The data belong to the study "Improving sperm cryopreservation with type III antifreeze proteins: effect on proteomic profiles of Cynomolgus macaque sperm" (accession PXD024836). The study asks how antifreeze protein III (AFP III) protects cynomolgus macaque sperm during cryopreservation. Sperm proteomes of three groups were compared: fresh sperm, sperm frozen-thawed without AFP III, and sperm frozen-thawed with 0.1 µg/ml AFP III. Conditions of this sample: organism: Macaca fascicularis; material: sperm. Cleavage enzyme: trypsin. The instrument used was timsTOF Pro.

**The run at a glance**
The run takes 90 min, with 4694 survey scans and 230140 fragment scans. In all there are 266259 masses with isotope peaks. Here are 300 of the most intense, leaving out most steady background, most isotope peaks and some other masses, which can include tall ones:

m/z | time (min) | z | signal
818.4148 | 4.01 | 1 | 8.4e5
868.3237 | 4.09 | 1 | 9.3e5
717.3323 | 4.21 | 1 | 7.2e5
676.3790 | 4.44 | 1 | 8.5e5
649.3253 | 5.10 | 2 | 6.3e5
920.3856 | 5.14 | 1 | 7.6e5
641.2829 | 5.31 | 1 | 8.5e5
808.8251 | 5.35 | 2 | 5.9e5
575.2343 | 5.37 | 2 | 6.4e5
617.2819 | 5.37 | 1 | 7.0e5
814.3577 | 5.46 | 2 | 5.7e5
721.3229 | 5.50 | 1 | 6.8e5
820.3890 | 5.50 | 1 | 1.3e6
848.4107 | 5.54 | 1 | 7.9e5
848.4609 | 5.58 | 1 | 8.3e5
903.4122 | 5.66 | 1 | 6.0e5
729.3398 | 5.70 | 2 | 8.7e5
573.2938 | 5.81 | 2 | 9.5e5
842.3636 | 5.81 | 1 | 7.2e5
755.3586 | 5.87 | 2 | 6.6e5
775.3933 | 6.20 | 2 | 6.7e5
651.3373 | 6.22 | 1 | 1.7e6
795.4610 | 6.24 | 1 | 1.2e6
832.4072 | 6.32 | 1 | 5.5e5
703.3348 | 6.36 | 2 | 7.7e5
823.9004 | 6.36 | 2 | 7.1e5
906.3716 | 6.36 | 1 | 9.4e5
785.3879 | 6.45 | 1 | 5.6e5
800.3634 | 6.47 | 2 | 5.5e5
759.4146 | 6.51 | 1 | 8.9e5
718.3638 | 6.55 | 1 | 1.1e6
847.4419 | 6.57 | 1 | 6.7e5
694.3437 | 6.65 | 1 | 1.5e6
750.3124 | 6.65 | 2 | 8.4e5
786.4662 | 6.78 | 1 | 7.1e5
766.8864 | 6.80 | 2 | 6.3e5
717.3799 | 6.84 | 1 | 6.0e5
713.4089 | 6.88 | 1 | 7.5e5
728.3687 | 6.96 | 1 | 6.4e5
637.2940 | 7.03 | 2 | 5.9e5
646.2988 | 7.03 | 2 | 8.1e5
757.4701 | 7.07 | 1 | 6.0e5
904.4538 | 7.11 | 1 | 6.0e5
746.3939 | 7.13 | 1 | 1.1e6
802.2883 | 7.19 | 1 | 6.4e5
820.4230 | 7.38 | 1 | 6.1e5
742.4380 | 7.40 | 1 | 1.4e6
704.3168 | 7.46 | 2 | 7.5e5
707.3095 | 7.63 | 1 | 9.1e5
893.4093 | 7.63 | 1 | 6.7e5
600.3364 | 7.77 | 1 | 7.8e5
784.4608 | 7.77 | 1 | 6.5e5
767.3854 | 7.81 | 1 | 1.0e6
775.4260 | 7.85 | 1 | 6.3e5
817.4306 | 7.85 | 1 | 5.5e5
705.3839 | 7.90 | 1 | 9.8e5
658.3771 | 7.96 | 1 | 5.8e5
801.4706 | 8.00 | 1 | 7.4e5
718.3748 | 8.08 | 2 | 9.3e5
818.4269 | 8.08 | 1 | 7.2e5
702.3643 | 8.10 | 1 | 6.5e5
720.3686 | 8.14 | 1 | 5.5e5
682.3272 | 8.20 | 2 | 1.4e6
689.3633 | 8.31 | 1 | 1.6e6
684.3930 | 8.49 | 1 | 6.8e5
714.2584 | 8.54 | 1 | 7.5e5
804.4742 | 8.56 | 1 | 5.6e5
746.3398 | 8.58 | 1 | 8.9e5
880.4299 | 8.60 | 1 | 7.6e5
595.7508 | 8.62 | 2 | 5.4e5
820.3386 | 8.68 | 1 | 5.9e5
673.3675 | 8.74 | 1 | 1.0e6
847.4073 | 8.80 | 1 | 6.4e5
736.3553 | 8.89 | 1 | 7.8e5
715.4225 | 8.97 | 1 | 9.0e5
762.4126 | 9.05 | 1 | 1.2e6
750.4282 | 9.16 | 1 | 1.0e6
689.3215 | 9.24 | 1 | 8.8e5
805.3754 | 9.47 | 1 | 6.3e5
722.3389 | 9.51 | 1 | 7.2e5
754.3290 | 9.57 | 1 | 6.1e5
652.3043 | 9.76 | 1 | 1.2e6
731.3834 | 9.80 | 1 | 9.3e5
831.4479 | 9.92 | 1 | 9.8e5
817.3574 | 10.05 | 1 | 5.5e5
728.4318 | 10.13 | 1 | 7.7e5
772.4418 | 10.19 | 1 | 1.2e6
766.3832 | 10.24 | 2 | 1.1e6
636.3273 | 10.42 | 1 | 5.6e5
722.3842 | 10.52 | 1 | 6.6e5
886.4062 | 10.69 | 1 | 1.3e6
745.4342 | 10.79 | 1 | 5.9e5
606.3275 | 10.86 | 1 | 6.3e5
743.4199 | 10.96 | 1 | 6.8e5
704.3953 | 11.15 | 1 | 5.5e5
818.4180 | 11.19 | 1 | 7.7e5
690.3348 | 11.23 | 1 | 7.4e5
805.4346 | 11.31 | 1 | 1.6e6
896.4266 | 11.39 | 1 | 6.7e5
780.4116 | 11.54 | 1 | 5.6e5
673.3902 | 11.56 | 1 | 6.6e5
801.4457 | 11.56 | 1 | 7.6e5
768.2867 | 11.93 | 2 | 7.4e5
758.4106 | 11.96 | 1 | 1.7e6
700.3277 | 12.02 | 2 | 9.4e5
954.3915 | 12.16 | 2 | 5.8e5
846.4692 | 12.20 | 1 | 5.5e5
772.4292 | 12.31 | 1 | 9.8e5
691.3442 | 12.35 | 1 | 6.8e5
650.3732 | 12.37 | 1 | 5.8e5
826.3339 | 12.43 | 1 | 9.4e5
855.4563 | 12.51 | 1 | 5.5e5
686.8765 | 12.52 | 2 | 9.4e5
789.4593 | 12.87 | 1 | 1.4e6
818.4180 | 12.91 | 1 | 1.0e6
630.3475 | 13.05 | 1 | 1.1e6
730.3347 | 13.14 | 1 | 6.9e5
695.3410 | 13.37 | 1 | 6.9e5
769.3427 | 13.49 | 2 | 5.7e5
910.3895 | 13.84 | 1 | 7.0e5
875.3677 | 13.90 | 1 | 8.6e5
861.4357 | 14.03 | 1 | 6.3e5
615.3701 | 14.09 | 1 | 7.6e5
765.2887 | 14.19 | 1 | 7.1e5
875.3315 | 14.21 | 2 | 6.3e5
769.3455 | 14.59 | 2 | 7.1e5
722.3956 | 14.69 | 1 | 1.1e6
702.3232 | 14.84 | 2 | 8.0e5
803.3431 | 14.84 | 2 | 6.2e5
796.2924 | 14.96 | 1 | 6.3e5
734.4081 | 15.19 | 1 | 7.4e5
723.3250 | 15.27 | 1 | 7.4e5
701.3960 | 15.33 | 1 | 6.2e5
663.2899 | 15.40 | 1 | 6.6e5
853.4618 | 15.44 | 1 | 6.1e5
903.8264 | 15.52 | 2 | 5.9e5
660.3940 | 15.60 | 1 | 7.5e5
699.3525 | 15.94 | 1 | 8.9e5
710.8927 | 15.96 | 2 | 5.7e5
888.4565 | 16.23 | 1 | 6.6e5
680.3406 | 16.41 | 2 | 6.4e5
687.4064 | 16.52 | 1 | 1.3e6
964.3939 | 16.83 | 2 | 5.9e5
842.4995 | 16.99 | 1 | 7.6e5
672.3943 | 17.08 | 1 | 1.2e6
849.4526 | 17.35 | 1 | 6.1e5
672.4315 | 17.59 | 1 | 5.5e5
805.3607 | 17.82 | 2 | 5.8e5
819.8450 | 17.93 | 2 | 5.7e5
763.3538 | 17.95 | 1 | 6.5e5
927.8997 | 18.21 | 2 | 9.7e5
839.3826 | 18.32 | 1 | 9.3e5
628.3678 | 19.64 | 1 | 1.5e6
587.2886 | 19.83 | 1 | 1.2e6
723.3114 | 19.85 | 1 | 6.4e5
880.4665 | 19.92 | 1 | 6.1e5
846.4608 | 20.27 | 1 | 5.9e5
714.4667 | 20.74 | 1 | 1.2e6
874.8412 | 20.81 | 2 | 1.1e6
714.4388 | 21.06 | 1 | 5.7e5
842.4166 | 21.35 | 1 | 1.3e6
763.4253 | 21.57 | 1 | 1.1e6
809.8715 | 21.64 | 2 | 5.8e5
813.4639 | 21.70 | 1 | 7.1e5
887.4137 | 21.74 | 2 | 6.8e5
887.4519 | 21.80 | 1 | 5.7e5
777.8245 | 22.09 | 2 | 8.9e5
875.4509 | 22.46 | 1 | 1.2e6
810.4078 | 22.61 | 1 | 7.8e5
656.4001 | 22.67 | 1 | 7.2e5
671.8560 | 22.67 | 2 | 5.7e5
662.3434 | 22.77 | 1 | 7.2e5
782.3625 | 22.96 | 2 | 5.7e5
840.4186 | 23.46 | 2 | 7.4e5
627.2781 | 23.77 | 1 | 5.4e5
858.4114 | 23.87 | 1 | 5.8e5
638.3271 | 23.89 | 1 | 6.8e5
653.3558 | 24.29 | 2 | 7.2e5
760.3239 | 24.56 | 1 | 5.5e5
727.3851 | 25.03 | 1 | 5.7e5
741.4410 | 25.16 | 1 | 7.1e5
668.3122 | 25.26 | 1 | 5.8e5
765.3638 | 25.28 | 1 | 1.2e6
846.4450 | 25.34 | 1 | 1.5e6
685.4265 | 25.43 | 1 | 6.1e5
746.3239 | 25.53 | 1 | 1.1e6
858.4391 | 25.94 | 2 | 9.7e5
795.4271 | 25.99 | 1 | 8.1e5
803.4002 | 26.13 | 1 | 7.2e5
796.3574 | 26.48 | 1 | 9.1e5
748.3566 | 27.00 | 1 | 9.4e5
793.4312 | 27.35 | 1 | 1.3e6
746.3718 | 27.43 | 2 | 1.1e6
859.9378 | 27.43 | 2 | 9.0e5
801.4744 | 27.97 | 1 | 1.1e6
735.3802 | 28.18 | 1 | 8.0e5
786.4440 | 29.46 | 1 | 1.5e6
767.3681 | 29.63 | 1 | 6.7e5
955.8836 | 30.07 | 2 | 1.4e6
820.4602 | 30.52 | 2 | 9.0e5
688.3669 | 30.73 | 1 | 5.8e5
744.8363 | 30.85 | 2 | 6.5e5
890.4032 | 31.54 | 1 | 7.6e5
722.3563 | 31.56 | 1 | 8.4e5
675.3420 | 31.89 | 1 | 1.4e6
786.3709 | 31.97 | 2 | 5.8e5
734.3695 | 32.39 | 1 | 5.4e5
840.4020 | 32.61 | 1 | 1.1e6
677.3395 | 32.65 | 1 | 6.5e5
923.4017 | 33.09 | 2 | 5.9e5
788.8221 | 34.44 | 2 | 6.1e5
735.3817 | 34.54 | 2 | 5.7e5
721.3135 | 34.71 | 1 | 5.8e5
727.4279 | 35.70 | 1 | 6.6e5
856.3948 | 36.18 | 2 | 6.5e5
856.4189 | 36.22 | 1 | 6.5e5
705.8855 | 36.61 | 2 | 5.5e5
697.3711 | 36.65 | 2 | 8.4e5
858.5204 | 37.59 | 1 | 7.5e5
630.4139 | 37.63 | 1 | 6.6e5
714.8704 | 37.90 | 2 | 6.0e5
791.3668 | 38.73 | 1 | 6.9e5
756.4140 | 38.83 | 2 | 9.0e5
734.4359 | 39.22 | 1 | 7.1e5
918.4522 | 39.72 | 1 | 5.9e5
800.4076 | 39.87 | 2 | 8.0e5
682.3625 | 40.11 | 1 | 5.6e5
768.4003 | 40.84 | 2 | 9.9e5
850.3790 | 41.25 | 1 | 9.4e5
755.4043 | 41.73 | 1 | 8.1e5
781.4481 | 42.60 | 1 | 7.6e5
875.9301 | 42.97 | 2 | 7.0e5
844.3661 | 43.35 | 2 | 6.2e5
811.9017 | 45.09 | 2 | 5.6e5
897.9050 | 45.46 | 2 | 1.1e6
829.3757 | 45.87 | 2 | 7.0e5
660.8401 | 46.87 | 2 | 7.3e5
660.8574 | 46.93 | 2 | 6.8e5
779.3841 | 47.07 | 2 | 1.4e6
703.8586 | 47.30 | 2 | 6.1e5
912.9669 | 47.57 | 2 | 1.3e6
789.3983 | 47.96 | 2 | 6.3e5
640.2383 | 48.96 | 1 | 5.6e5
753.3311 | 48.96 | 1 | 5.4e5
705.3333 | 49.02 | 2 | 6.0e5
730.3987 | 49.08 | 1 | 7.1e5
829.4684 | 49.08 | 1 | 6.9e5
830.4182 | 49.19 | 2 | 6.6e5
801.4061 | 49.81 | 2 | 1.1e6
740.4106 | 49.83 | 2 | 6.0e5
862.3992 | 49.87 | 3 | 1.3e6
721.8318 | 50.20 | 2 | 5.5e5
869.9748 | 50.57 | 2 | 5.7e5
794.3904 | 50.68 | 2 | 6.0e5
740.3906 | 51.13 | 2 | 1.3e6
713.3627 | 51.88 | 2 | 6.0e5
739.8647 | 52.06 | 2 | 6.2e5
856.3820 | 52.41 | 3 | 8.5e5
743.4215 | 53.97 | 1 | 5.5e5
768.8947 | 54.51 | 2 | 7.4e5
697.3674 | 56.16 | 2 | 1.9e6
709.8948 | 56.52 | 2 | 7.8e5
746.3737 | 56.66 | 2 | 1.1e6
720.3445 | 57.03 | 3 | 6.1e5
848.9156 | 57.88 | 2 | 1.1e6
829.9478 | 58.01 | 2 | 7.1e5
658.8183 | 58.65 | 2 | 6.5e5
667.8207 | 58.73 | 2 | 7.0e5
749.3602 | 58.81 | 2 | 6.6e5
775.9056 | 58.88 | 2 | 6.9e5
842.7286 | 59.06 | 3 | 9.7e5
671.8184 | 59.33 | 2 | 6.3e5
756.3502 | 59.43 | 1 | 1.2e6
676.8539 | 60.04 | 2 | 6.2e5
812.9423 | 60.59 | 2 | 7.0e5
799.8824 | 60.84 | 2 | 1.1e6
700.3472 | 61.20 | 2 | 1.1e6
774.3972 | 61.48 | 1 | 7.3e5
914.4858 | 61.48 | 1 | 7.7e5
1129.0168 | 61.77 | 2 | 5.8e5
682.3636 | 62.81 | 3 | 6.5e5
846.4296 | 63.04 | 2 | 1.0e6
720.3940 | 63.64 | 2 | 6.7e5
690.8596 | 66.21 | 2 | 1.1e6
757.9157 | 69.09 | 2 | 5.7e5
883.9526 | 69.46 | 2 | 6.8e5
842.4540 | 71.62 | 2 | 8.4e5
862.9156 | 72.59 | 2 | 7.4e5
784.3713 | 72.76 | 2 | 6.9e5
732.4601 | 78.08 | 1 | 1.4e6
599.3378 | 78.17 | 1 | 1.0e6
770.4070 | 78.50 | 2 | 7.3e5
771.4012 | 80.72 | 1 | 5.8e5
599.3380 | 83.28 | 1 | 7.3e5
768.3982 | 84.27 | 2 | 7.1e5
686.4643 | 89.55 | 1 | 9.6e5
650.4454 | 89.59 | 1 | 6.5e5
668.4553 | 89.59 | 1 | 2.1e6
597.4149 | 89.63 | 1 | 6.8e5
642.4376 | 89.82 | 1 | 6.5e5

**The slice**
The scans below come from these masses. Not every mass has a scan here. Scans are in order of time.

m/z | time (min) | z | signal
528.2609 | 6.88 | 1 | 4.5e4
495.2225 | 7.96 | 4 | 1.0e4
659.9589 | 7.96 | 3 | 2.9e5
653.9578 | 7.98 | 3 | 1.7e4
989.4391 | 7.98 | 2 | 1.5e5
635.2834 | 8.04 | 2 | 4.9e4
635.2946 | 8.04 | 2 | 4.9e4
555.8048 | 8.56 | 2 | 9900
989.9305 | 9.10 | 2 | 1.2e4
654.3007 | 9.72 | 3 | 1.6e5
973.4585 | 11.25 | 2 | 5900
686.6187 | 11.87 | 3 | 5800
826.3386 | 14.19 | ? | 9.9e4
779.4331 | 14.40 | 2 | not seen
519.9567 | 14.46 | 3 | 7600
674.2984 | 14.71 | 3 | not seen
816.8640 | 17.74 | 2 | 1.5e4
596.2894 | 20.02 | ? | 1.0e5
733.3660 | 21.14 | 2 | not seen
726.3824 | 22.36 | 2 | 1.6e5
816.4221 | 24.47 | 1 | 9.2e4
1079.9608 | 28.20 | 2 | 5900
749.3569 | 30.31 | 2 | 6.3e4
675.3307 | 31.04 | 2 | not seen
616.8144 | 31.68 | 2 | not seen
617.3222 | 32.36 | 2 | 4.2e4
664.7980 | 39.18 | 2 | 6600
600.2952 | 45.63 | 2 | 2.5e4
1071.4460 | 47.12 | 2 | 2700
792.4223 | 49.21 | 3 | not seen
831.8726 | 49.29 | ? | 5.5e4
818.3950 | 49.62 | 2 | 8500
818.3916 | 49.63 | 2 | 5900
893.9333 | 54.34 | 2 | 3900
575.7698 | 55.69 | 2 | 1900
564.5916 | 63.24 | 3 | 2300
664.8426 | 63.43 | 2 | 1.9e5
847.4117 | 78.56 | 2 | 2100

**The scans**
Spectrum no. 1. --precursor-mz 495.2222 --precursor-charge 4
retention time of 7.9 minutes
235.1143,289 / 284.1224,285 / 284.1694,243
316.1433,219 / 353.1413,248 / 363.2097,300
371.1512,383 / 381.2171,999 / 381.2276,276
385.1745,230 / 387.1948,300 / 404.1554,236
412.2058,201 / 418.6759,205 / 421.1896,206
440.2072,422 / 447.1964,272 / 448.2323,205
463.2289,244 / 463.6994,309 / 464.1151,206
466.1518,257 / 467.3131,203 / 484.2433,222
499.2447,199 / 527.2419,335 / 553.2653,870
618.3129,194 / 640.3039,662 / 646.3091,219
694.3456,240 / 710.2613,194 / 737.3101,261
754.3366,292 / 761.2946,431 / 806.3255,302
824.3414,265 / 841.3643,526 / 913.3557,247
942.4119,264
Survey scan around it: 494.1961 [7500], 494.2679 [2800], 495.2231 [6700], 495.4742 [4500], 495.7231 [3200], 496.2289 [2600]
Peaks accounted for:
  284.1224 int(PGE)
  284.1694 y_2
  363.2097 y_3-H2O
  371.1512 int(PGES)
  381.2276 y_3
  421.1896 y_8(2+)
  553.2653 y_5
  618.3129 a_6
  640.3039 y_6
  646.3091 b_6
  737.3101 y_7-NH3
  754.3366 y_7
  824.3414 y_8-NH3
  841.3643 y_8
  942.4119 y_9
Ranking:
* FKPGESFGGETSNSGDPHK | 90%

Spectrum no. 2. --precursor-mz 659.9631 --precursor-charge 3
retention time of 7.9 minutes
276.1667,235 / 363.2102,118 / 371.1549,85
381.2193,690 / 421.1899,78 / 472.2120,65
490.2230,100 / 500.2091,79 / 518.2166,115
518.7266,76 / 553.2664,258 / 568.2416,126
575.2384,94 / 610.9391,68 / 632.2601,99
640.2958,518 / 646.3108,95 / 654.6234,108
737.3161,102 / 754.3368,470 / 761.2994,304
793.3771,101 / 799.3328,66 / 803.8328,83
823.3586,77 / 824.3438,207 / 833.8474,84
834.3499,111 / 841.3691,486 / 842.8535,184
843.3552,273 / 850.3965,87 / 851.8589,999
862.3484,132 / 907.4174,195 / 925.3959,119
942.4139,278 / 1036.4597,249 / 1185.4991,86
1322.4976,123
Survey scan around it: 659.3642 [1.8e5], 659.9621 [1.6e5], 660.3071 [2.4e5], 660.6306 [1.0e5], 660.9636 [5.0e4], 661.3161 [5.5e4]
Same neutral mass as scan 1, at another charge and at about the same time. Shared peaks include that scan's b_6, y_3, y_5, y_6, y_7, y_8, y_8(2+) and y_9.
Peaks accounted for:
  276.1667 b_2
  363.2102 y_3-H2O
  381.2193 y_3
  421.1899 y_8(2+)
  518.2166 int(PGESF)
  553.2664 y_5
  568.2416 y_17(3+)
  575.2384 int(PGESFG)
  610.9391 y_18(3+)
  640.2958 y_6
  646.3108 b_6
  737.3161 y_7-NH3
  754.3368 y_7
  793.3771 b_7
  799.3328 b_16(2+)
  823.3586 y_8-H2O
  824.3438 y_8-NH3
  841.3691 y_8
  842.8535 y_17-H2O(2+)
  843.3552 y_17-H2O(2+) 13C
  850.3965 b_8
  851.8589 y_17(2+)
  907.4174 b_9
  925.3959 y_9-NH3
  942.4139 y_9
  1036.4597 b_10
  1185.4991 y_12
Ranking:
* FKPGESFGGETSNSGDPHK | 99%

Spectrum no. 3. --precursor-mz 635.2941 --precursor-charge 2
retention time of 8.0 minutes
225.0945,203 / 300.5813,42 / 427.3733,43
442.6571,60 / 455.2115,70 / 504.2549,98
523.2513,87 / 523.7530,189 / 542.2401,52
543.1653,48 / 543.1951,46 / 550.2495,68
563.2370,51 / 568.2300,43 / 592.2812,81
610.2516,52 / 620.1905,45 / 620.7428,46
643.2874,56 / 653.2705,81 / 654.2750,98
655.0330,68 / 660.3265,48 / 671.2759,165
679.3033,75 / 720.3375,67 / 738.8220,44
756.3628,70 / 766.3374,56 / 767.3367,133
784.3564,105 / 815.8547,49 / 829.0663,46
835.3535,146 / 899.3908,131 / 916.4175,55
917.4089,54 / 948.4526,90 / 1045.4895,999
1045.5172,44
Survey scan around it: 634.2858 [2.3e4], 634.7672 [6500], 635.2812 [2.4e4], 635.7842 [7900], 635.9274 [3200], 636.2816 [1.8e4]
Peaks accounted for:
  225.0945 b_2
  523.2513 y_9(2+)
  679.3033 b_6
  720.3375 y_6
  766.3374 b_7
  835.3535 y_7
  948.4526 y_8
  1045.5172 y_9
Ranking:
* SHPLDESEIDK | 99%

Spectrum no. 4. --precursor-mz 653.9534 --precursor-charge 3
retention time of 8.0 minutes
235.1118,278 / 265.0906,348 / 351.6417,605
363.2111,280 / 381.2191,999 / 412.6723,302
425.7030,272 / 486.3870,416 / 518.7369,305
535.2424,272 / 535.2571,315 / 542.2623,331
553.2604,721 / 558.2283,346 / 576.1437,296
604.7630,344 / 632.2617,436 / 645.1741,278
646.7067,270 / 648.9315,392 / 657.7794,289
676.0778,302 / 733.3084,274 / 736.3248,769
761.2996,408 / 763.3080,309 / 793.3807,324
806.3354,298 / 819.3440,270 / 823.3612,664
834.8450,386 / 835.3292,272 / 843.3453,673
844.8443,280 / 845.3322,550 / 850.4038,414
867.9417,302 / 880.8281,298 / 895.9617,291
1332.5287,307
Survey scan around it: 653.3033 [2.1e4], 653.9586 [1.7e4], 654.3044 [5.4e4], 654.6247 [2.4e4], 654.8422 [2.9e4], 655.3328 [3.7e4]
Peaks accounted for:
  363.2111 y_3-H2O
  381.2191 y_3
  425.7030 b_8(2+)
  518.7369 b_10(2+)
  535.2571 y_5
  542.2623 b_5-NH3
  657.7794 y_13(2+)
  733.3084 b_15-NH3(2+)
  736.3248 y_7
  793.3807 b_7
  806.3354 y_8-NH3
  823.3612 y_8
  850.4038 b_8
Ranking:
* FKPGESFGGETSNSGD[Dehydrated]PHK | 20%
* FKPGESFGGETSNS[Dehydrated]GDPHK | 10%

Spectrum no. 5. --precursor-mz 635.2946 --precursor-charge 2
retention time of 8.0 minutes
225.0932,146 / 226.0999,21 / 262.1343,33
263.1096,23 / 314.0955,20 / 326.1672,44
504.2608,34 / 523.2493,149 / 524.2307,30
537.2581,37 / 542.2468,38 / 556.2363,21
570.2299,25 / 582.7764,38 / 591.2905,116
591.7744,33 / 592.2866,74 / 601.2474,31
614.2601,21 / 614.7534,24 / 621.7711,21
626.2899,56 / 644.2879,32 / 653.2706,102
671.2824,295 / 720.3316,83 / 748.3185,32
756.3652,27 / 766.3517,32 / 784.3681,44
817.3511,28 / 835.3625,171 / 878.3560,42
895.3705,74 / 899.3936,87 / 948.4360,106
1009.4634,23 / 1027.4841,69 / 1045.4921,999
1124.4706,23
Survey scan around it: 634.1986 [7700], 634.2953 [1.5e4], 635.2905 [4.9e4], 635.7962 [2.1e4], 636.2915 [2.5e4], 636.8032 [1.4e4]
Same precursor as scan 3 and at about the same time. Shared peaks include scan 3's b_2, y_6, y_7, y_8 and y_9(2+).
Peaks accounted for:
  225.0932 b_2
  262.1343 y_2
  326.1672 int(PLD)
  504.2608 y_4
  523.2493 y_9(2+)
  582.7764 y_10-H2O(2+)
  591.2905 y_5
  591.7744 y_10(2+)
  626.2899 p-H2O(2+)
  671.2824 int(PLDESE)
  720.3316 y_6
  748.3185 b_7-H2O
  817.3511 y_7-H2O
  835.3625 y_7
  895.3705 b_8
  948.4360 y_8
  1027.4841 y_9-H2O
  1045.4921 y_9
Ranking:
* SHPLDESEIDK | 99%

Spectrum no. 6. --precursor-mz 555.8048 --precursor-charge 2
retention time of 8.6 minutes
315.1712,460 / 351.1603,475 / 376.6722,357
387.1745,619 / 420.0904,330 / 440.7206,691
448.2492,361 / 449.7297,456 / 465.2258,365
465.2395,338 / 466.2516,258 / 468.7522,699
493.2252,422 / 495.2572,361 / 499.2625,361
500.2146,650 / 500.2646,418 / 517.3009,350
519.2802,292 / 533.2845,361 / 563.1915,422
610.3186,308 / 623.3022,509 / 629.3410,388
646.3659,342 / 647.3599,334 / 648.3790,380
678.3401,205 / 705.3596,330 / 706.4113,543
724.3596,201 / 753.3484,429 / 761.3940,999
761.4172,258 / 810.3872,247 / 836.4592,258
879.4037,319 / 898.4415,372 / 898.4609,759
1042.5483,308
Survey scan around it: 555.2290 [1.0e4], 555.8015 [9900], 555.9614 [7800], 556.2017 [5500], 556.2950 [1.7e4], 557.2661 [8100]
Peaks accounted for:
  315.1712 y_5-NH3(2+)
  440.7206 y_7-H2O(2+)
  449.7297 y_7(2+)
  465.2395 b_4
  499.2625 y_8(2+)
  500.2646 int(IKEE)
  533.2845 y_4
  629.3410 y_5-NH3
  646.3659 y_5
  706.4113 b_6
  761.3940 y_6
  898.4609 y_7
Ranking:
* LVHDIKEEK | 99%

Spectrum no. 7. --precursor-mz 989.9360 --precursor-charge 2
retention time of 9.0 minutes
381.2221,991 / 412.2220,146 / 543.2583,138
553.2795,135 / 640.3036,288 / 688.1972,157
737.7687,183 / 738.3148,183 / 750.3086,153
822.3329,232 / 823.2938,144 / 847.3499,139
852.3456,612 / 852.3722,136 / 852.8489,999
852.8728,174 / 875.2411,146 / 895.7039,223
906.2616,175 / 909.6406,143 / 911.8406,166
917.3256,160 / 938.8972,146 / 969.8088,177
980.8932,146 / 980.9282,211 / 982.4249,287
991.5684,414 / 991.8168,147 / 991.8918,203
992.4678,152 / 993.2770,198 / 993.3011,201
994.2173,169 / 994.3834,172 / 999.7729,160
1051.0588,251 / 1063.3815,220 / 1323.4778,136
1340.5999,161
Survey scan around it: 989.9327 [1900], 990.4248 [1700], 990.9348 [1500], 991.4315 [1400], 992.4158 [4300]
Peaks accounted for:
  381.2221 y_3
  412.2220 int(KPGE)
  553.2795 y_5
  640.3036 y_6
  738.3148 y_7-NH3
  852.3722 y_17(2+)
  852.8728 y_17(2+) 13C
  980.9282 p-H2O(2+)
Ranking:
* FKPGESFGGETSN[Deamidated]SGDPHK | 40%

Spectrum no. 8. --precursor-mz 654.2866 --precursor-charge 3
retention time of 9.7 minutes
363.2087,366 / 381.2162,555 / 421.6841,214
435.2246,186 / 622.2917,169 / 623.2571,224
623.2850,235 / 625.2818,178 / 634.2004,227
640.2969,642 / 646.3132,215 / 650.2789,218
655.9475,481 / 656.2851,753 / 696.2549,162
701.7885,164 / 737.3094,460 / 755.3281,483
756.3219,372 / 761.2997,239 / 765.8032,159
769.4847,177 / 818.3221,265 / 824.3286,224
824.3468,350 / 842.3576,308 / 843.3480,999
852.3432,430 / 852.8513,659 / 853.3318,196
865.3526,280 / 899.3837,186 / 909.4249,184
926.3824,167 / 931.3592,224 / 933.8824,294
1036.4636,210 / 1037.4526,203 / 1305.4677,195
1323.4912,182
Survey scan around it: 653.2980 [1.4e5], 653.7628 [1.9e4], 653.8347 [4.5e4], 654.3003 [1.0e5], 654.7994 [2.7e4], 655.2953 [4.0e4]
Peaks accounted for:
  363.2087 y_3-H2O
  381.2162 y_3
  622.2917 y_6-H2O
  640.2969 y_6
  646.3132 b_6
  701.7885 y_14(2+)
  737.3094 y_7
  824.3468 y_8
  843.3480 y_17(2+)
  1036.4636 b_10
Ranking:
* FKPGESFGGETSN[Ammonia-loss]SGDPHK | 40%

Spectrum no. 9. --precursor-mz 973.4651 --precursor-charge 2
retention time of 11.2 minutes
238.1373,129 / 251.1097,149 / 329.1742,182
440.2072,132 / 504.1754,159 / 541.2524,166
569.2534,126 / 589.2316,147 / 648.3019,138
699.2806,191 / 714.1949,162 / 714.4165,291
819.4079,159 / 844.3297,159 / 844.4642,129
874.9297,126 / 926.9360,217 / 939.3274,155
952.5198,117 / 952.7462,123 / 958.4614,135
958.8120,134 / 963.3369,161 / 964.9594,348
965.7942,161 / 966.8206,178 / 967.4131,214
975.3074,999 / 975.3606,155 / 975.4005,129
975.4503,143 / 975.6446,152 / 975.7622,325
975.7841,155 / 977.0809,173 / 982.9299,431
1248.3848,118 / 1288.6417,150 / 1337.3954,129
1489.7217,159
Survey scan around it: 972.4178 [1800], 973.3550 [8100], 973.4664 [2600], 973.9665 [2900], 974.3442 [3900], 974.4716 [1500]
Peaks accounted for:
  440.2072 b_4-H2O
  569.2534 b_5-H2O
  714.4165 y_6
  964.9594 p-NH3(2+)
  1288.6417 y_11
Ranking:
* AEKEEAQSETEAQVLQR | 60%

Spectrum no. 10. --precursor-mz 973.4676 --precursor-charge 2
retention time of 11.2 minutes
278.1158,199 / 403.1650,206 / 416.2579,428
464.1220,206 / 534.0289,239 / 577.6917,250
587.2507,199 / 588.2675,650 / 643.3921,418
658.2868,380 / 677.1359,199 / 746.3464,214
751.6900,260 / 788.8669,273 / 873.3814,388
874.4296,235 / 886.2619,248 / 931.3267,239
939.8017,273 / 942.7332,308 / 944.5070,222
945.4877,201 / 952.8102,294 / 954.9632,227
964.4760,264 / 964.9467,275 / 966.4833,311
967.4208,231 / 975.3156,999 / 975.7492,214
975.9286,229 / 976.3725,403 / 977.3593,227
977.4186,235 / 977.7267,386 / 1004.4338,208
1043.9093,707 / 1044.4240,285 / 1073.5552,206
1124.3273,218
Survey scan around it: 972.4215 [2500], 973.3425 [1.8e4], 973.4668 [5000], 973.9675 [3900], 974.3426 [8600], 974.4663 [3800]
Peaks accounted for:
  416.2579 y_3
  587.2507 b_5
  643.3921 y_5
  658.2868 b_6
  873.3814 b_8
  944.5070 y_8
  964.4760 p-H2O(2+)
  964.9467 p-NH3(2+)
  1073.5552 y_9
Ranking:
* AEKEEAQSETEAQVLQR | 90%

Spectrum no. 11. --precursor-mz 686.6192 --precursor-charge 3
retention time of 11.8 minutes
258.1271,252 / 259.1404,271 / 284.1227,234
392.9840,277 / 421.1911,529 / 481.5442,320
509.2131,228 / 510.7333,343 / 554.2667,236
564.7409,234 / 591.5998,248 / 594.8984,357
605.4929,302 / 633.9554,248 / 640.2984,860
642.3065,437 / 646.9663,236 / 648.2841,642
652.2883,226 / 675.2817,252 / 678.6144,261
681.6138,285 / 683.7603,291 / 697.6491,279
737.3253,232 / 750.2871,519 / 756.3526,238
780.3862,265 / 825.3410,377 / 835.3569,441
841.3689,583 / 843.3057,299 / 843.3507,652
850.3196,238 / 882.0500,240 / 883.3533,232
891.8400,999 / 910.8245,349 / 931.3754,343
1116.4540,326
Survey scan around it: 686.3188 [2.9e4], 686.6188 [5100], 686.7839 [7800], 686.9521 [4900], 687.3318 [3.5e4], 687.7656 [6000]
Against scan 2, this peptide measures about 79.97 Da heavier. The peaks in common include scan 2's y_6, y_8 and y_8(2+). Shifted by that mass, divided by the ion's charge: that scan's y_17(2+) to 891.8400, y_17(3+) to 594.8984.
Peaks accounted for:
  259.1404 b_2-NH3
  284.1227 int(PGE)
  421.1911 y_8(2+)
  564.7409 y_11(2+)
  594.8984 y_17(3+)
  640.2984 y_6
  737.3253 y_7-NH3
  750.2871 y_14(2+)
  841.3689 y_8
  843.3057 y_16(2+)
  891.8400 y_17(2+)
Ranking:
* FKPGES[Phospho]FGGETSNSGDPHK | 70%
* FKPGESFGGET[Phospho]SNSGDPHK | 5%

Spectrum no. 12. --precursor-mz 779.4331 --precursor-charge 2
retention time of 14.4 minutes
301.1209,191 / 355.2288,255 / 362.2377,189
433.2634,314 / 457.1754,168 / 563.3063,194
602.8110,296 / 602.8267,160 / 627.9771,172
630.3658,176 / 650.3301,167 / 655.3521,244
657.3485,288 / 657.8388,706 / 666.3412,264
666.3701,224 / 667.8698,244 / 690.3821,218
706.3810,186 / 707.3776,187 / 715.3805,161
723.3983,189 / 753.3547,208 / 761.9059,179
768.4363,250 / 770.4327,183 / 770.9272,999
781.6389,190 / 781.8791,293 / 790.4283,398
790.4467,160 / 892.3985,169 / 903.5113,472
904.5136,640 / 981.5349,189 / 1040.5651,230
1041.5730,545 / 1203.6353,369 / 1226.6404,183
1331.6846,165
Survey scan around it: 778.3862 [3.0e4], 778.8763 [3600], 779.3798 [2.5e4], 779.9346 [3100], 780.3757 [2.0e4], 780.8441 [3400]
Peaks accounted for:
  355.2288 b_3
  563.3063 b_9(2+)
  655.3521 b_5
  657.3485 y_11-H2O(2+)
  657.8388 y_11-NH3(2+)
  666.3701 y_11(2+)
  706.3810 b_12(2+)
  768.4363 b_6
  770.4327 p-H2O(2+)
  770.9272 p-NH3(2+)
  790.4467 y_7
  903.5113 y_8
  1040.5651 y_9
  1203.6353 y_10
  1226.6404 b_10
  1331.6846 y_11
Ranking:
* LIQYHLTQQTKGK | 99%

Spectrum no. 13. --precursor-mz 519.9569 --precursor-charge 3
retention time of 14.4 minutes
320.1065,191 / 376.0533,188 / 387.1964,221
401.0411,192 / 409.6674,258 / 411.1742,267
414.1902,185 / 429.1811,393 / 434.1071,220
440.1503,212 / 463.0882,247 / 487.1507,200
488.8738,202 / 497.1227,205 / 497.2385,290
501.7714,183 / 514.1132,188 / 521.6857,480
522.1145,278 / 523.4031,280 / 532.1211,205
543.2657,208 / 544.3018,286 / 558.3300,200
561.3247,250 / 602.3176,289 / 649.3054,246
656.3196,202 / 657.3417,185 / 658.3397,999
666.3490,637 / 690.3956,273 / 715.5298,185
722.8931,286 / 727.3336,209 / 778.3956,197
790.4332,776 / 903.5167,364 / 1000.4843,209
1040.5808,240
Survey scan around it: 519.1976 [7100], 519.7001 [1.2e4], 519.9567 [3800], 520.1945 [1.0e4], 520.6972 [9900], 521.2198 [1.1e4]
Same neutral mass as scan 12, in a different charge state and at about the same time. The peaks in common include that scan's y_7, y_8 and y_9.
Peaks accounted for:
  429.1811 int(QYH)
  544.3018 y_5-NH3
  561.3247 y_5
  602.3176 y_10(2+)
  657.3417 y_11-H2O(2+)
  666.3490 y_11(2+)
  722.8931 y_12(2+)
  790.4332 y_7
  903.5167 y_8
  1040.5808 y_9
Ranking:
* LIQYHLTQQTKGK | 99%

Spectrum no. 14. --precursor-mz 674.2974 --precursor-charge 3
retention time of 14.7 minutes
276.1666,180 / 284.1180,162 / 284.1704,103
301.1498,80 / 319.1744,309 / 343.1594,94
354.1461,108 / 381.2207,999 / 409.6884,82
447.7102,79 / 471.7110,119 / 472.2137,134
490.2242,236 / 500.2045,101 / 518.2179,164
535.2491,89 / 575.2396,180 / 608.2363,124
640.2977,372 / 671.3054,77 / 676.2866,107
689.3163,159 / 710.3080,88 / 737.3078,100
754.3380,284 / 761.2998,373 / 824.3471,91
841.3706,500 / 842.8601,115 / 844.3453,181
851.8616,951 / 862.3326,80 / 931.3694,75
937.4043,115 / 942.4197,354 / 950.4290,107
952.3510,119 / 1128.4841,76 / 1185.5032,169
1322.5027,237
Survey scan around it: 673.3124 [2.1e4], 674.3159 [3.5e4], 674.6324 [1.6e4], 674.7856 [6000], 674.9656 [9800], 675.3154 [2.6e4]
Compared with scan 2, the neutral mass is about 43.00 Da heavier. Recurring here: scan 2's y_3, y_6, y_7, y_8, y_9, y_12 and y_17(2+). Shifted by that mass: that scan's b_2 to 319.1744, b_6 to 689.3163, b_9 to 950.4290.
Peaks accounted for:
  284.1704 y_2
  319.1744 b_2
  381.2207 y_3
  409.6884 b_7-H2O(2+)
  471.7110 y_9(2+)
  472.2137 y_9(2+) 13C
  518.2179 int(PGESF)
  535.2491 y_5-H2O
  575.2396 int(PGESFG)
  640.2977 y_6
  671.3054 b_6-H2O
  689.3163 b_6
  710.3080 y_14(2+)
  737.3078 y_7-NH3
  754.3380 y_7
  824.3471 y_8-NH3
  841.3706 y_8
  842.8601 y_17-H2O(2+)
  851.8616 y_17(2+)
  942.4197 y_9
  950.4290 b_9
  1128.4841 y_11
  1185.5032 y_12
Ranking:
* [Carbamyl]-FKPGESFGGETSNSGDPHK | 80%
* FK[Carbamyl]PGESFGGETSNSGDPHK | 10%

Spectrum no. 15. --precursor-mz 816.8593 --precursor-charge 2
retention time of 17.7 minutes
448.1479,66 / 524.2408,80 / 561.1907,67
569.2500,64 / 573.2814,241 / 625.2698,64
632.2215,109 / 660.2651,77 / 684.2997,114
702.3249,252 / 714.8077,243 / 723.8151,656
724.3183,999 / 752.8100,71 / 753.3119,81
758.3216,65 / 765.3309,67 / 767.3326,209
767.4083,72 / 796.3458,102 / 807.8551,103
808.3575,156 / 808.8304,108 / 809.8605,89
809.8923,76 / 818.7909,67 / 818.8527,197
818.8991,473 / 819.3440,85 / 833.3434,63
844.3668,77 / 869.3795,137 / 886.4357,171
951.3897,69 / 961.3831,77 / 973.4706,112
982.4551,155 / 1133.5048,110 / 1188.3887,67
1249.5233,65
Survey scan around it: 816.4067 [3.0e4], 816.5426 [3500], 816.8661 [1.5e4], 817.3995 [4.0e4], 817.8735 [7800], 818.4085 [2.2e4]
Peaks accounted for:
  561.1907 int(PTDC[Carbamidomethyl]S)
  573.2814 y_5
  660.2651 b_6
  702.3249 y_6
  714.8077 y_13-H2O(2+)
  723.8151 y_13(2+)
  724.3183 y_13(2+) 13C
  758.3216 y_14-H2O(2+)
  767.3326 y_14(2+)
  807.8551 p-H2O(2+)
  808.3575 p-NH3(2+)
  886.4357 y_8
  973.4706 y_9
  1133.5048 y_10
Ranking:
* VSPTDC[Carbamidomethyl]SAIEPEAEK | 90%

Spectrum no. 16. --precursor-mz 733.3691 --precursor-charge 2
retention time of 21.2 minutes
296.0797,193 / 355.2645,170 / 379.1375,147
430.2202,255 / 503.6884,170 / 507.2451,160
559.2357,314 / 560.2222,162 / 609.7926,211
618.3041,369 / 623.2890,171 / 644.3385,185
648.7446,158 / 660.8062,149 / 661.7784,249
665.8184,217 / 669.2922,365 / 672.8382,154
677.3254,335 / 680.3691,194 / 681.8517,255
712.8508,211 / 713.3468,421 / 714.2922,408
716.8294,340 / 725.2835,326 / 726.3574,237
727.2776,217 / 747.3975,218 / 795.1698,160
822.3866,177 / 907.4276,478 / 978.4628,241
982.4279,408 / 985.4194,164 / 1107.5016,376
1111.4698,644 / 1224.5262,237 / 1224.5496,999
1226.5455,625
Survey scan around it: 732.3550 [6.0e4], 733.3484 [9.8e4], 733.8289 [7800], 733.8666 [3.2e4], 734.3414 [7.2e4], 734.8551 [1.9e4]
Peaks accounted for:
  355.2645 b_3
  609.7926 b_10(2+)
  644.3385 b_5
  822.3866 y_7
  982.4279 y_8
  1111.4698 y_9
  1224.5496 y_10
Ranking:
* LKLEC[Carbamidomethyl]DVTC[Carbamidomethyl]VTK | 90%

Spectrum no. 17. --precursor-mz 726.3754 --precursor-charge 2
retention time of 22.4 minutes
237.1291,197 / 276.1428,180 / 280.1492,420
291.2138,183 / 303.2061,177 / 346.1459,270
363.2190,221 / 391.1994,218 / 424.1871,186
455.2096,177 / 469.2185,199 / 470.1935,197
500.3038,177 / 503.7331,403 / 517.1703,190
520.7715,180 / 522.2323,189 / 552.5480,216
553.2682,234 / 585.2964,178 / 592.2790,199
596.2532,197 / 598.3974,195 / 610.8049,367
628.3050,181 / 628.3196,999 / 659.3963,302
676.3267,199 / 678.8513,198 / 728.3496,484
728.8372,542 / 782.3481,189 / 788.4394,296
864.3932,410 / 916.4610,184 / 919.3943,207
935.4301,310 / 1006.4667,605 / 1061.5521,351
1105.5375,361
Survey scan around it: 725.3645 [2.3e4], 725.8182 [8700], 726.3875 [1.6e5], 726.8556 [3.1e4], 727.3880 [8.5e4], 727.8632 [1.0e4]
Peaks accounted for:
  391.1994 b_4
  500.3038 y_5-NH3
  503.7331 b_10(2+)
  553.2682 b_11(2+)
  628.3196 y_12(2+)
  659.3963 y_7
  788.4394 y_8
  864.3932 b_8
  935.4301 b_9
  1006.4667 b_10
  1061.5521 y_10
  1105.5375 b_11
Ranking:
* PVGHC[Carbamidomethyl]LEAAAVLSK | 99%

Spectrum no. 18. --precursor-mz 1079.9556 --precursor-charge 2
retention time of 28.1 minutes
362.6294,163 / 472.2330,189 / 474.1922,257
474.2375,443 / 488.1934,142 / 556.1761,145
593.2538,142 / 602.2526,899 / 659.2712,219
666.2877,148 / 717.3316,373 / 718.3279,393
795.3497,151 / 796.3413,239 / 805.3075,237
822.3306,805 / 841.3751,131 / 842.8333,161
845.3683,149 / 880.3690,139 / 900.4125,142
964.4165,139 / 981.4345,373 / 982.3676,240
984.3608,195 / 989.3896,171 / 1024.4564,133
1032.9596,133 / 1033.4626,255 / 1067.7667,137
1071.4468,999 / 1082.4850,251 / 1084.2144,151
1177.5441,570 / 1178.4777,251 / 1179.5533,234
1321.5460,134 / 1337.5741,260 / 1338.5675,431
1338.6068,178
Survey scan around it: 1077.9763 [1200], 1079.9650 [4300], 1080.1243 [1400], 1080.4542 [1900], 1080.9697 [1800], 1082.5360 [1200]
Peaks accounted for:
  474.1922 b_4
  474.2375 y_4
  602.2526 b_5
  659.2712 b_6
  717.3316 y_6
  805.3075 b_7-NH3
  822.3306 b_7
  880.3690 y_7
  964.4165 y_16(2+)
  981.4345 y_8
  982.3676 b_8
  1071.4468 p-NH3(2+)
  1177.5441 y_10
  1178.4777 b_10
  1337.5741 y_11
Ranking:
* C[Carbamidomethyl]AELQGYC[Carbamidomethyl]PVTYQDGNQR | 99%

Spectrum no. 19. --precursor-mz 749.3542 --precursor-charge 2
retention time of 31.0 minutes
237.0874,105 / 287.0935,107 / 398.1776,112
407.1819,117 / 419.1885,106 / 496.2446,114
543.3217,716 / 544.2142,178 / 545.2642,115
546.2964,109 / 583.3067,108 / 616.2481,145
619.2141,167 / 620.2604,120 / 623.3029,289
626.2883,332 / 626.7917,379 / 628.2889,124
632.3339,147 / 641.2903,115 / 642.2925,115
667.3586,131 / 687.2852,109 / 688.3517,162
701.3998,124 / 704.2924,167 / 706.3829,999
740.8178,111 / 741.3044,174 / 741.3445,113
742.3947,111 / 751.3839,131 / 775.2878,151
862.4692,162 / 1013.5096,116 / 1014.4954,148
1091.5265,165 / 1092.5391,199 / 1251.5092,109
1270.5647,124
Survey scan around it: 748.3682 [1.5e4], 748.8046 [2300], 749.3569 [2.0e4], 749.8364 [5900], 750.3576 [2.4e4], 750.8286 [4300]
Peaks accounted for:
  543.3217 y_5
  619.2141 b_5-NH3
  626.2883 y_11(2+)
  626.7917 y_11(2+) 13C
  706.3829 y_6
  862.4692 y_8
  1091.5265 y_10
  1092.5391 y_10 13C
Ranking:
* FVC[Carbamidomethyl]NDGVYPAISR | 90%

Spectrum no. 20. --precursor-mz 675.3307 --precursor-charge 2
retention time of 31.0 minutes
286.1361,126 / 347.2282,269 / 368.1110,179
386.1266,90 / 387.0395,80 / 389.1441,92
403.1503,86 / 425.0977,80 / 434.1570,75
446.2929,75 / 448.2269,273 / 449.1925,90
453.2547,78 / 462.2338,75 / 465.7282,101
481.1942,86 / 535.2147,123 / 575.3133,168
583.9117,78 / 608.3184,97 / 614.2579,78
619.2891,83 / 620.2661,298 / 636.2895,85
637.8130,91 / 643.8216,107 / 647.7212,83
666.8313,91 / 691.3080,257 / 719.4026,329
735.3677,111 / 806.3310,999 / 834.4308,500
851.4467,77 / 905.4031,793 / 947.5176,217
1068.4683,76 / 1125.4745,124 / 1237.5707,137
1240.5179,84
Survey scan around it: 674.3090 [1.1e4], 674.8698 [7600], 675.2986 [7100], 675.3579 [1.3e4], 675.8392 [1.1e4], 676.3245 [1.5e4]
Peaks accounted for:
  347.2282 y_3
  386.1266 b_5-NH3
  389.1441 int(DLC[Carbamidomethyl])
  403.1503 b_5
  446.2929 y_4
  637.8130 y_12-H2O(2+)
  666.8313 p-NH3(2+)
  719.4026 y_6
  834.4308 y_7
  947.5176 y_8
Ranking:
* GSGSNIDLC[Carbamidomethyl]VISK | 90%

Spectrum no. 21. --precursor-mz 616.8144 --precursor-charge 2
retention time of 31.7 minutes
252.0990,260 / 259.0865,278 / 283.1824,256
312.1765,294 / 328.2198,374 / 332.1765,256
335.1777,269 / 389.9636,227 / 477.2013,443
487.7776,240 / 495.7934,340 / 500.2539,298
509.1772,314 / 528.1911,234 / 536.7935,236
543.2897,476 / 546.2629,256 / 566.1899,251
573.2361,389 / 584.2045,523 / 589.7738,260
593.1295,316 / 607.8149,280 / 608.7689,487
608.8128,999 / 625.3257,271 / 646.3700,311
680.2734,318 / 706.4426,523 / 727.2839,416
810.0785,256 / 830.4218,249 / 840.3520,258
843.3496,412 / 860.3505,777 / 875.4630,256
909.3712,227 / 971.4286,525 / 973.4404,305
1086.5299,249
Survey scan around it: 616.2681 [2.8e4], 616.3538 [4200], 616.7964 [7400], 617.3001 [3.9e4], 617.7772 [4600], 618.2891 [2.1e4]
Peaks accounted for:
  259.0865 b_2
  487.7776 y_8(2+)
  509.1772 b_4-H2O
  543.2897 y_9-H2O(2+)
  566.1899 b_5-H2O
  584.2045 b_5
  607.8149 p-H2O(2+)
  706.4426 y_6
  860.3505 b_7
  973.4404 b_8
  1086.5299 b_9
Ranking:
* EEHMGIYILK | 98%

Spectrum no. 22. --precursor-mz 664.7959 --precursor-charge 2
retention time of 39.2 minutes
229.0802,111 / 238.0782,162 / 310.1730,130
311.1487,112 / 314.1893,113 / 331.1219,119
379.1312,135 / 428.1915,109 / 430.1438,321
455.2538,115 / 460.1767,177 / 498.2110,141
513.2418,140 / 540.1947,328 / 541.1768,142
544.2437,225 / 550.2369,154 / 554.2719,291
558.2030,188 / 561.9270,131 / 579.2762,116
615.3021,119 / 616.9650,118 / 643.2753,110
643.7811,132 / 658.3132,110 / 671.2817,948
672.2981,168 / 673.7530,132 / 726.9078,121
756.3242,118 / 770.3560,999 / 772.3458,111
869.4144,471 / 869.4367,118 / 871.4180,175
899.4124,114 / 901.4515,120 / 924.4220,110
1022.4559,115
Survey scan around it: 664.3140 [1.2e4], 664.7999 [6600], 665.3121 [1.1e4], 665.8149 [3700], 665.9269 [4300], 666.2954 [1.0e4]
Peaks accounted for:
  430.1438 y_3
  455.2538 int(VLQN)
  460.1767 b_4
  540.1947 y_4-H2O
  541.1768 y_4-NH3
  558.2030 y_4
  658.3132 b_6
  671.2817 y_5
  770.3560 y_6
  869.4367 y_7
Ranking:
* DGTWVVLQNC[Carbamidomethyl]H | 99%

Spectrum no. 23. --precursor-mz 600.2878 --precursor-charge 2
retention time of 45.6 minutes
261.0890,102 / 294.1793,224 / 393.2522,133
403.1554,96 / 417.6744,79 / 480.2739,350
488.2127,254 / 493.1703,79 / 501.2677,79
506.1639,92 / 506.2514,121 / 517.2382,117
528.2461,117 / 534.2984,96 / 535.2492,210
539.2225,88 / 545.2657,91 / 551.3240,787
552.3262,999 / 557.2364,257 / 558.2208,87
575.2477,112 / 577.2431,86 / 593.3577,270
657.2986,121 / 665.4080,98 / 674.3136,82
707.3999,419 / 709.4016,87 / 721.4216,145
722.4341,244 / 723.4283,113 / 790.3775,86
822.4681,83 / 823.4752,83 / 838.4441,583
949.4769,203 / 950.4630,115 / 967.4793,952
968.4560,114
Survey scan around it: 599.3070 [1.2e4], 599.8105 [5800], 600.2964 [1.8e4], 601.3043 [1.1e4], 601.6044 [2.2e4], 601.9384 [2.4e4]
Peaks accounted for:
  294.1793 y_2
  393.2522 y_3
  480.2739 y_4
  488.2127 int(EMNI)
  493.1703 b_4
  506.1639 int(MEMN)
  593.3577 y_5
  707.3999 y_6
  838.4441 y_7
  949.4769 y_8-H2O
  950.4630 y_8-NH3
  967.4793 y_8
Ranking:
* TMEMNISVFK | 99%

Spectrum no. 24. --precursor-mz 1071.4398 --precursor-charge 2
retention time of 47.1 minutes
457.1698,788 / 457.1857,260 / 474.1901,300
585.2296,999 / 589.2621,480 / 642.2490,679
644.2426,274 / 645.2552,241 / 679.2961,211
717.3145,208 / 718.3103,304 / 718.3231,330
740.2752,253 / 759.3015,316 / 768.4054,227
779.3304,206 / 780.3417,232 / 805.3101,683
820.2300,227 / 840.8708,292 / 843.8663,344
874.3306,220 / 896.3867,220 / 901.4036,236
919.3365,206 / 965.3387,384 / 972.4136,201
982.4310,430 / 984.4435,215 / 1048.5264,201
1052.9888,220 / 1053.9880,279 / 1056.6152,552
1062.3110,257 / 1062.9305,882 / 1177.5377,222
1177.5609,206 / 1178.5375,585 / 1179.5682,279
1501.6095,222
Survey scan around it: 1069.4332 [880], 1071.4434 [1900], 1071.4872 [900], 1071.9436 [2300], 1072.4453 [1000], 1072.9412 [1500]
Peaks accounted for:
  457.1698 b_4
  585.2296 b_5
  589.2621 y_5
  642.2490 b_6
  717.3145 y_6
  779.3304 y_13(2+)
  805.3101 b_7
  965.3387 b_8
  1062.9305 p-NH3(2+)
  1177.5377 y_10
Ranking:
* C[Pyro-carbamidomethyl]AELQGYC[Carbamidomethyl]PVTYQDGNQR | 35%

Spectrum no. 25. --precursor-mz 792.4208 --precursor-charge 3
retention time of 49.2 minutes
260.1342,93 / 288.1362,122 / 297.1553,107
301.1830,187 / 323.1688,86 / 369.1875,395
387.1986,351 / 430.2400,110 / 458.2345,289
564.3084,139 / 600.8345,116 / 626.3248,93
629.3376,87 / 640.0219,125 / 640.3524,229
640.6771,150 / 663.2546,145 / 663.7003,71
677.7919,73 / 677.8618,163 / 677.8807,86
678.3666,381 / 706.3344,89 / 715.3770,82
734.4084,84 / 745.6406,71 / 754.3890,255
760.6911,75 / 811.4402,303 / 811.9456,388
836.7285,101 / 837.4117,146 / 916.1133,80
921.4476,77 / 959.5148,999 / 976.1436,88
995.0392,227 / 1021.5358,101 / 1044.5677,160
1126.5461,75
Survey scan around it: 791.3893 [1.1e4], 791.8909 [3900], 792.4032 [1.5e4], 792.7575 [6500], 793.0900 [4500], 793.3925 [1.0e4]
Peaks accounted for:
  260.1342 a_2
  288.1362 b_2
  301.1830 y_3
  600.8345 y_11(2+)
  629.3376 y_12(2+)
  640.3524 y_6
  677.8807 y_13(2+)
  734.4084 y_14(2+)
  811.4402 y_16(2+)
  811.9456 y_16(2+) 13C
Ranking:
* WTAAPPQPGLPGPATYKPELPGK with an M+2 precursor | 90%

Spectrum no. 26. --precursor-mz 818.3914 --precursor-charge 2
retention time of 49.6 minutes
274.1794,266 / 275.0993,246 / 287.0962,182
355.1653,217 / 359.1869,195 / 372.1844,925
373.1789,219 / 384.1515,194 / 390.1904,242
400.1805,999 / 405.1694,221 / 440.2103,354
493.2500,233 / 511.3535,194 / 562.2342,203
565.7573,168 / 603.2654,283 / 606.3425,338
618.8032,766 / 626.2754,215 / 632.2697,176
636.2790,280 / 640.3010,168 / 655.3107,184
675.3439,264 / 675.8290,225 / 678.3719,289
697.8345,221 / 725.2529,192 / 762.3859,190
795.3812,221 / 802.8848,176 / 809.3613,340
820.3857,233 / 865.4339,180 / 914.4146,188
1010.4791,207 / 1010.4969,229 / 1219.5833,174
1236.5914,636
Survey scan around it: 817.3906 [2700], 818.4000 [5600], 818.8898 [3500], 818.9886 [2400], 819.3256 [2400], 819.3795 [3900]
Peaks accounted for:
  287.0962 b_3
  372.1844 a_4
  400.1805 b_4
  493.2500 y_5
  606.3425 y_6
  618.8032 y_12(2+)
  626.2754 b_6
  675.3439 y_13(2+)
  1010.4969 y_10
  1219.5833 y_12-NH3
  1236.5914 y_12
Ranking:
* N[Deamidated]GNLPEFGEAISTASK | 55%
* NGN[Deamidated]LPEFGEAISTASK | 10%

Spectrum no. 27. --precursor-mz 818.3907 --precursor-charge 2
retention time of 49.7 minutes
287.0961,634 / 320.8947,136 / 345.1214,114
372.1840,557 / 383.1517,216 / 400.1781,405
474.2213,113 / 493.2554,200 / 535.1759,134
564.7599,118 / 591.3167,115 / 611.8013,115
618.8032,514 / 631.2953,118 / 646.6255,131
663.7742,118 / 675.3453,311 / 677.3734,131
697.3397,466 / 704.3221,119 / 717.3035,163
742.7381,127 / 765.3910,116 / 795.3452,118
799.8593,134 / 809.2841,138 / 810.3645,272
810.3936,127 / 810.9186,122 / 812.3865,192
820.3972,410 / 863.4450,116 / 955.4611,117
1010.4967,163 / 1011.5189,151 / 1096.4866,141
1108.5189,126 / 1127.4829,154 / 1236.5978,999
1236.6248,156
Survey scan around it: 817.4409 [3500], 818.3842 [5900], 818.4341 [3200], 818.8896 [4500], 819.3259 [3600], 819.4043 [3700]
Peaks accounted for:
  287.0961 b_3
  372.1840 a_4
  383.1517 b_4-NH3
  400.1781 b_4
  493.2554 y_5
  618.8032 y_12(2+)
  675.3453 y_13(2+)
  677.3734 y_7
  863.4450 y_9
  1010.4967 y_10
  1236.5978 y_12
Ranking:
* N[Deamidated]GNLPEFGEAISTASK | 60%
* NGN[Deamidated]LPEFGEAISTASK | 25%

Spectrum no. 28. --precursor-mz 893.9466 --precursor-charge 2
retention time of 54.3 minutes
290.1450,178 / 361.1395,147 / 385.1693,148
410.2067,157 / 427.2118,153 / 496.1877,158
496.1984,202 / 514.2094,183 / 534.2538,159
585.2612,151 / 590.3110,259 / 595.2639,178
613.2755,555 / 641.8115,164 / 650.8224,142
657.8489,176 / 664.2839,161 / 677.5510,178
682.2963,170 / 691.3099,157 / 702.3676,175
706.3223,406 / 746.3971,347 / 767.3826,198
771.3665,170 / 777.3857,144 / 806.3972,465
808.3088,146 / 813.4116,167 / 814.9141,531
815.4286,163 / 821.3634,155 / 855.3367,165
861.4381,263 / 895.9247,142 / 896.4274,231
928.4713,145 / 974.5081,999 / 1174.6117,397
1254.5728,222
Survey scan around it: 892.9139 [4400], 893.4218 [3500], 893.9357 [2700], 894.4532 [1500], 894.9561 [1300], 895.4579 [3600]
Peaks accounted for:
  385.1693 b_4
  496.1984 b_5-H2O
  514.2094 b_5
  590.3110 y_5
  595.2639 b_6-H2O
  613.2755 b_6
  682.2963 b_7-H2O
  746.3971 y_7
  806.3972 y_15-NH3(2+)
  814.9141 y_15(2+)
  861.4381 y_8
  974.5081 y_9
  1174.6117 y_11
Ranking:
* TGPEEVSILDGVQSDLK | 99%

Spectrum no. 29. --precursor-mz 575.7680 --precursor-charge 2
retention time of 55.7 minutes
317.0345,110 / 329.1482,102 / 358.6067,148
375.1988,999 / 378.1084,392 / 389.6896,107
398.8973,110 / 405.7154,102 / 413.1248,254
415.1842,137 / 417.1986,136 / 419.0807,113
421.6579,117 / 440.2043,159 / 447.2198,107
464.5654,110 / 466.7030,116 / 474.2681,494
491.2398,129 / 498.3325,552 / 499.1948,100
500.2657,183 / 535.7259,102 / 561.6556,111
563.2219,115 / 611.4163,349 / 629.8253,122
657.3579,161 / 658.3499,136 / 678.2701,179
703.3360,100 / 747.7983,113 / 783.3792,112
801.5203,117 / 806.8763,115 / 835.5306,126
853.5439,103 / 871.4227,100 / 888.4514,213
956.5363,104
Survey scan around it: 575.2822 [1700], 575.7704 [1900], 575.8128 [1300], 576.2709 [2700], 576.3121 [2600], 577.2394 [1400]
Peaks accounted for:
  375.1988 y_3
  378.1084 b_3
  474.2681 y_4
  871.4227 y_7-NH3
  888.4514 y_7
Ranking:
* MMDIWVPMK | 90%

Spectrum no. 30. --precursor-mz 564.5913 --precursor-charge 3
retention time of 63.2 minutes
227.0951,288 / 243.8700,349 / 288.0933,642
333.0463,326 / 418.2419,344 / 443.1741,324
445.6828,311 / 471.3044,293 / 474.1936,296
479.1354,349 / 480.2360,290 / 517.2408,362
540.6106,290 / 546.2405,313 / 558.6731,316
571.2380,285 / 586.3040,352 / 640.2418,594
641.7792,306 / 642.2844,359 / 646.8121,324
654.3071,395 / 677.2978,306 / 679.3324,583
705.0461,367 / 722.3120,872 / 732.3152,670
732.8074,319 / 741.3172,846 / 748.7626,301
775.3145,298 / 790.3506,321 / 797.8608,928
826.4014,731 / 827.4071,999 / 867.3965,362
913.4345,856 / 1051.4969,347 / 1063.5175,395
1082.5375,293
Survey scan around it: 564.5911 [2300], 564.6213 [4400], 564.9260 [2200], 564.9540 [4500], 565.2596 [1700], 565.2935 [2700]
Peaks accounted for:
  474.1936 int(LEAC[Carbamidomethyl])
  642.2844 b_6
  679.3324 y_5
  732.3152 y_12-H2O(2+)
  732.8074 y_12-NH3(2+)
  741.3172 y_12(2+)
  797.8608 y_13(2+)
  826.4014 y_6
  913.4345 y_7
Ranking:
* PLEAC[Carbamidomethyl]AHSFFDELR | 90%

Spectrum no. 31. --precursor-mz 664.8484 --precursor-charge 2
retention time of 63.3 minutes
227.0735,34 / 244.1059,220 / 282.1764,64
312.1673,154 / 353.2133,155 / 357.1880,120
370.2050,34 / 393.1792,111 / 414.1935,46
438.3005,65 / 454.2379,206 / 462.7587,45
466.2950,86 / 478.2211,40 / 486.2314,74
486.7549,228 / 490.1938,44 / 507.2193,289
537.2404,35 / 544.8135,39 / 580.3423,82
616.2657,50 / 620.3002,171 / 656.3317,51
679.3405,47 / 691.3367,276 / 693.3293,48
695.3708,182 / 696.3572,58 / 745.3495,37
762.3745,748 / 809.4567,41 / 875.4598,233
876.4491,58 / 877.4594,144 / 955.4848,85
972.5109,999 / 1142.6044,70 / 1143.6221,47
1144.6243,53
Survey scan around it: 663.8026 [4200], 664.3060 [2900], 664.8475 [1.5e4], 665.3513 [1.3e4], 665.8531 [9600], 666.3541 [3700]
Peaks accounted for:
  244.1059 b_2
  282.1764 int(PIA)
  353.2133 int(PIAA)
  357.1880 b_3
  370.2050 int(AAIN)
  393.1792 y_3
  414.1935 int(AIND)
  454.2379 b_4
  466.2950 int(PIAAI)
  486.7549 y_9(2+)
  490.1938 y_4-NH3
  507.2193 y_4
  580.3423 int(PIAAIN)
  620.3002 y_5
  656.3317 p-NH3(2+)
  691.3367 y_6
  745.3495 y_7-NH3
  762.3745 y_7
  875.4598 y_8
  955.4848 y_9-NH3
  972.5109 y_9
  1142.6044 y_11
Ranking:
* WGLPIAAINDMK | 99%

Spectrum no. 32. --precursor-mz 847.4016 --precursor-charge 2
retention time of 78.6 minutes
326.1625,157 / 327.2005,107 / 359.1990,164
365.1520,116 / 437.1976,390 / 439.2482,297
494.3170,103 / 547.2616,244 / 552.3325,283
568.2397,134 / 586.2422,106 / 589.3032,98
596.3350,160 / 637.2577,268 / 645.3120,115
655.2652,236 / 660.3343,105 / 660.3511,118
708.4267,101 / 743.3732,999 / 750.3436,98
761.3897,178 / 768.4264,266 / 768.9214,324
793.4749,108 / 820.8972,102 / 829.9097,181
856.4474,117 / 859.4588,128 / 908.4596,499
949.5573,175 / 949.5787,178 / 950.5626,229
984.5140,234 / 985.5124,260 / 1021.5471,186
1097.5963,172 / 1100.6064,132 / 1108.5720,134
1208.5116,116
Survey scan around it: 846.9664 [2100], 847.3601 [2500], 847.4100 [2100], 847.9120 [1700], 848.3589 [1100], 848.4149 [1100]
Peaks accounted for:
  359.1990 y_3
  437.1976 b_4-H2O
  547.2616 y_5
  568.2397 b_5-H2O
  586.2422 b_5
  655.2652 b_6-H2O
  660.3511 y_6
  743.3732 y_7-H2O
  761.3897 y_7
  908.4596 y_8
  1021.5471 y_9
  1108.5720 y_10
Ranking:
* EPLDMSLFTLMGSPR | 90%

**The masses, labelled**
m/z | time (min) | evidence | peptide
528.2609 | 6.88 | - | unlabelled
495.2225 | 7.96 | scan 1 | FKPGESFGGETSNSGDPHK
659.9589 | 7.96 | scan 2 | FKPGESFGGETSNSGDPHK
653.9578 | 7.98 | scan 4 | FKPGESFGGETSNSGD[Dehydrated]PHK (only a guess)
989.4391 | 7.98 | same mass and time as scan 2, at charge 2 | FKPGESFGGETSNSGDPHK
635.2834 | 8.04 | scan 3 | SHPLDESEIDK
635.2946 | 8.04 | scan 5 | SHPLDESEIDK
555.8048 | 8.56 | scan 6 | LVHDIKEEK
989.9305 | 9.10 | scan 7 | FKPGESFGGETSN[Deamidated]SGDPHK (only a guess)
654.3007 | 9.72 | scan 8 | FKPGESFGGETSN[Ammonia-loss]SGDPHK (only a guess)
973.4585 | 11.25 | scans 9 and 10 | AEKEEAQSETEAQVLQR
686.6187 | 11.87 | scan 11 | FKPGES[Phospho]FGGETSNSGDPHK (uncertain)
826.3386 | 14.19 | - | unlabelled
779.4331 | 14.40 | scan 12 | LIQYHLTQQTKGK
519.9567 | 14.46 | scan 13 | LIQYHLTQQTKGK
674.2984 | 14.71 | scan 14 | [Carbamyl]-FKPGESFGGETSNSGDPHK (site uncertain)
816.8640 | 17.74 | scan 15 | VSPTDC[Carbamidomethyl]SAIEPEAEK
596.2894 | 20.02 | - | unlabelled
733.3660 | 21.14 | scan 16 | LKLEC[Carbamidomethyl]DVTC[Carbamidomethyl]VTK
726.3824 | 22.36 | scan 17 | PVGHC[Carbamidomethyl]LEAAAVLSK
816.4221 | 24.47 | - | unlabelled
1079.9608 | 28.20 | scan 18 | C[Carbamidomethyl]AELQGYC[Carbamidomethyl]PVTYQDGNQR
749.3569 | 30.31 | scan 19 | FVC[Carbamidomethyl]NDGVYPAISR
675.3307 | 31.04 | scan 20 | GSGSNIDLC[Carbamidomethyl]VISK
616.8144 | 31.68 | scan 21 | EEHMGIYILK
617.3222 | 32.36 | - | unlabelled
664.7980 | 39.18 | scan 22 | DGTWVVLQNC[Carbamidomethyl]H
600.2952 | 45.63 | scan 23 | TMEMNISVFK
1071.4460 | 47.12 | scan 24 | C[Pyro-carbamidomethyl]AELQGYC[Carbamidomethyl]PVTYQDGNQR (only a guess)
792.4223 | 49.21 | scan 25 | WTAAPPQPGLPGPATYKPELPGK with an M+2 precursor
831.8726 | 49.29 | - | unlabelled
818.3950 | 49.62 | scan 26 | N[Deamidated]GNLPEFGEAISTASK (uncertain)
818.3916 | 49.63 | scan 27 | N[Deamidated]GNLPEFGEAISTASK (site uncertain)
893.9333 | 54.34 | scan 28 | TGPEEVSILDGVQSDLK
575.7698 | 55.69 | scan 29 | MMDIWVPMK
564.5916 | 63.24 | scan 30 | PLEAC[Carbamidomethyl]AHSFFDELR
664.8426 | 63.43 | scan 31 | WGLPIAAINDMK
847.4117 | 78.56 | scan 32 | EPLDMSLFTLMGSPR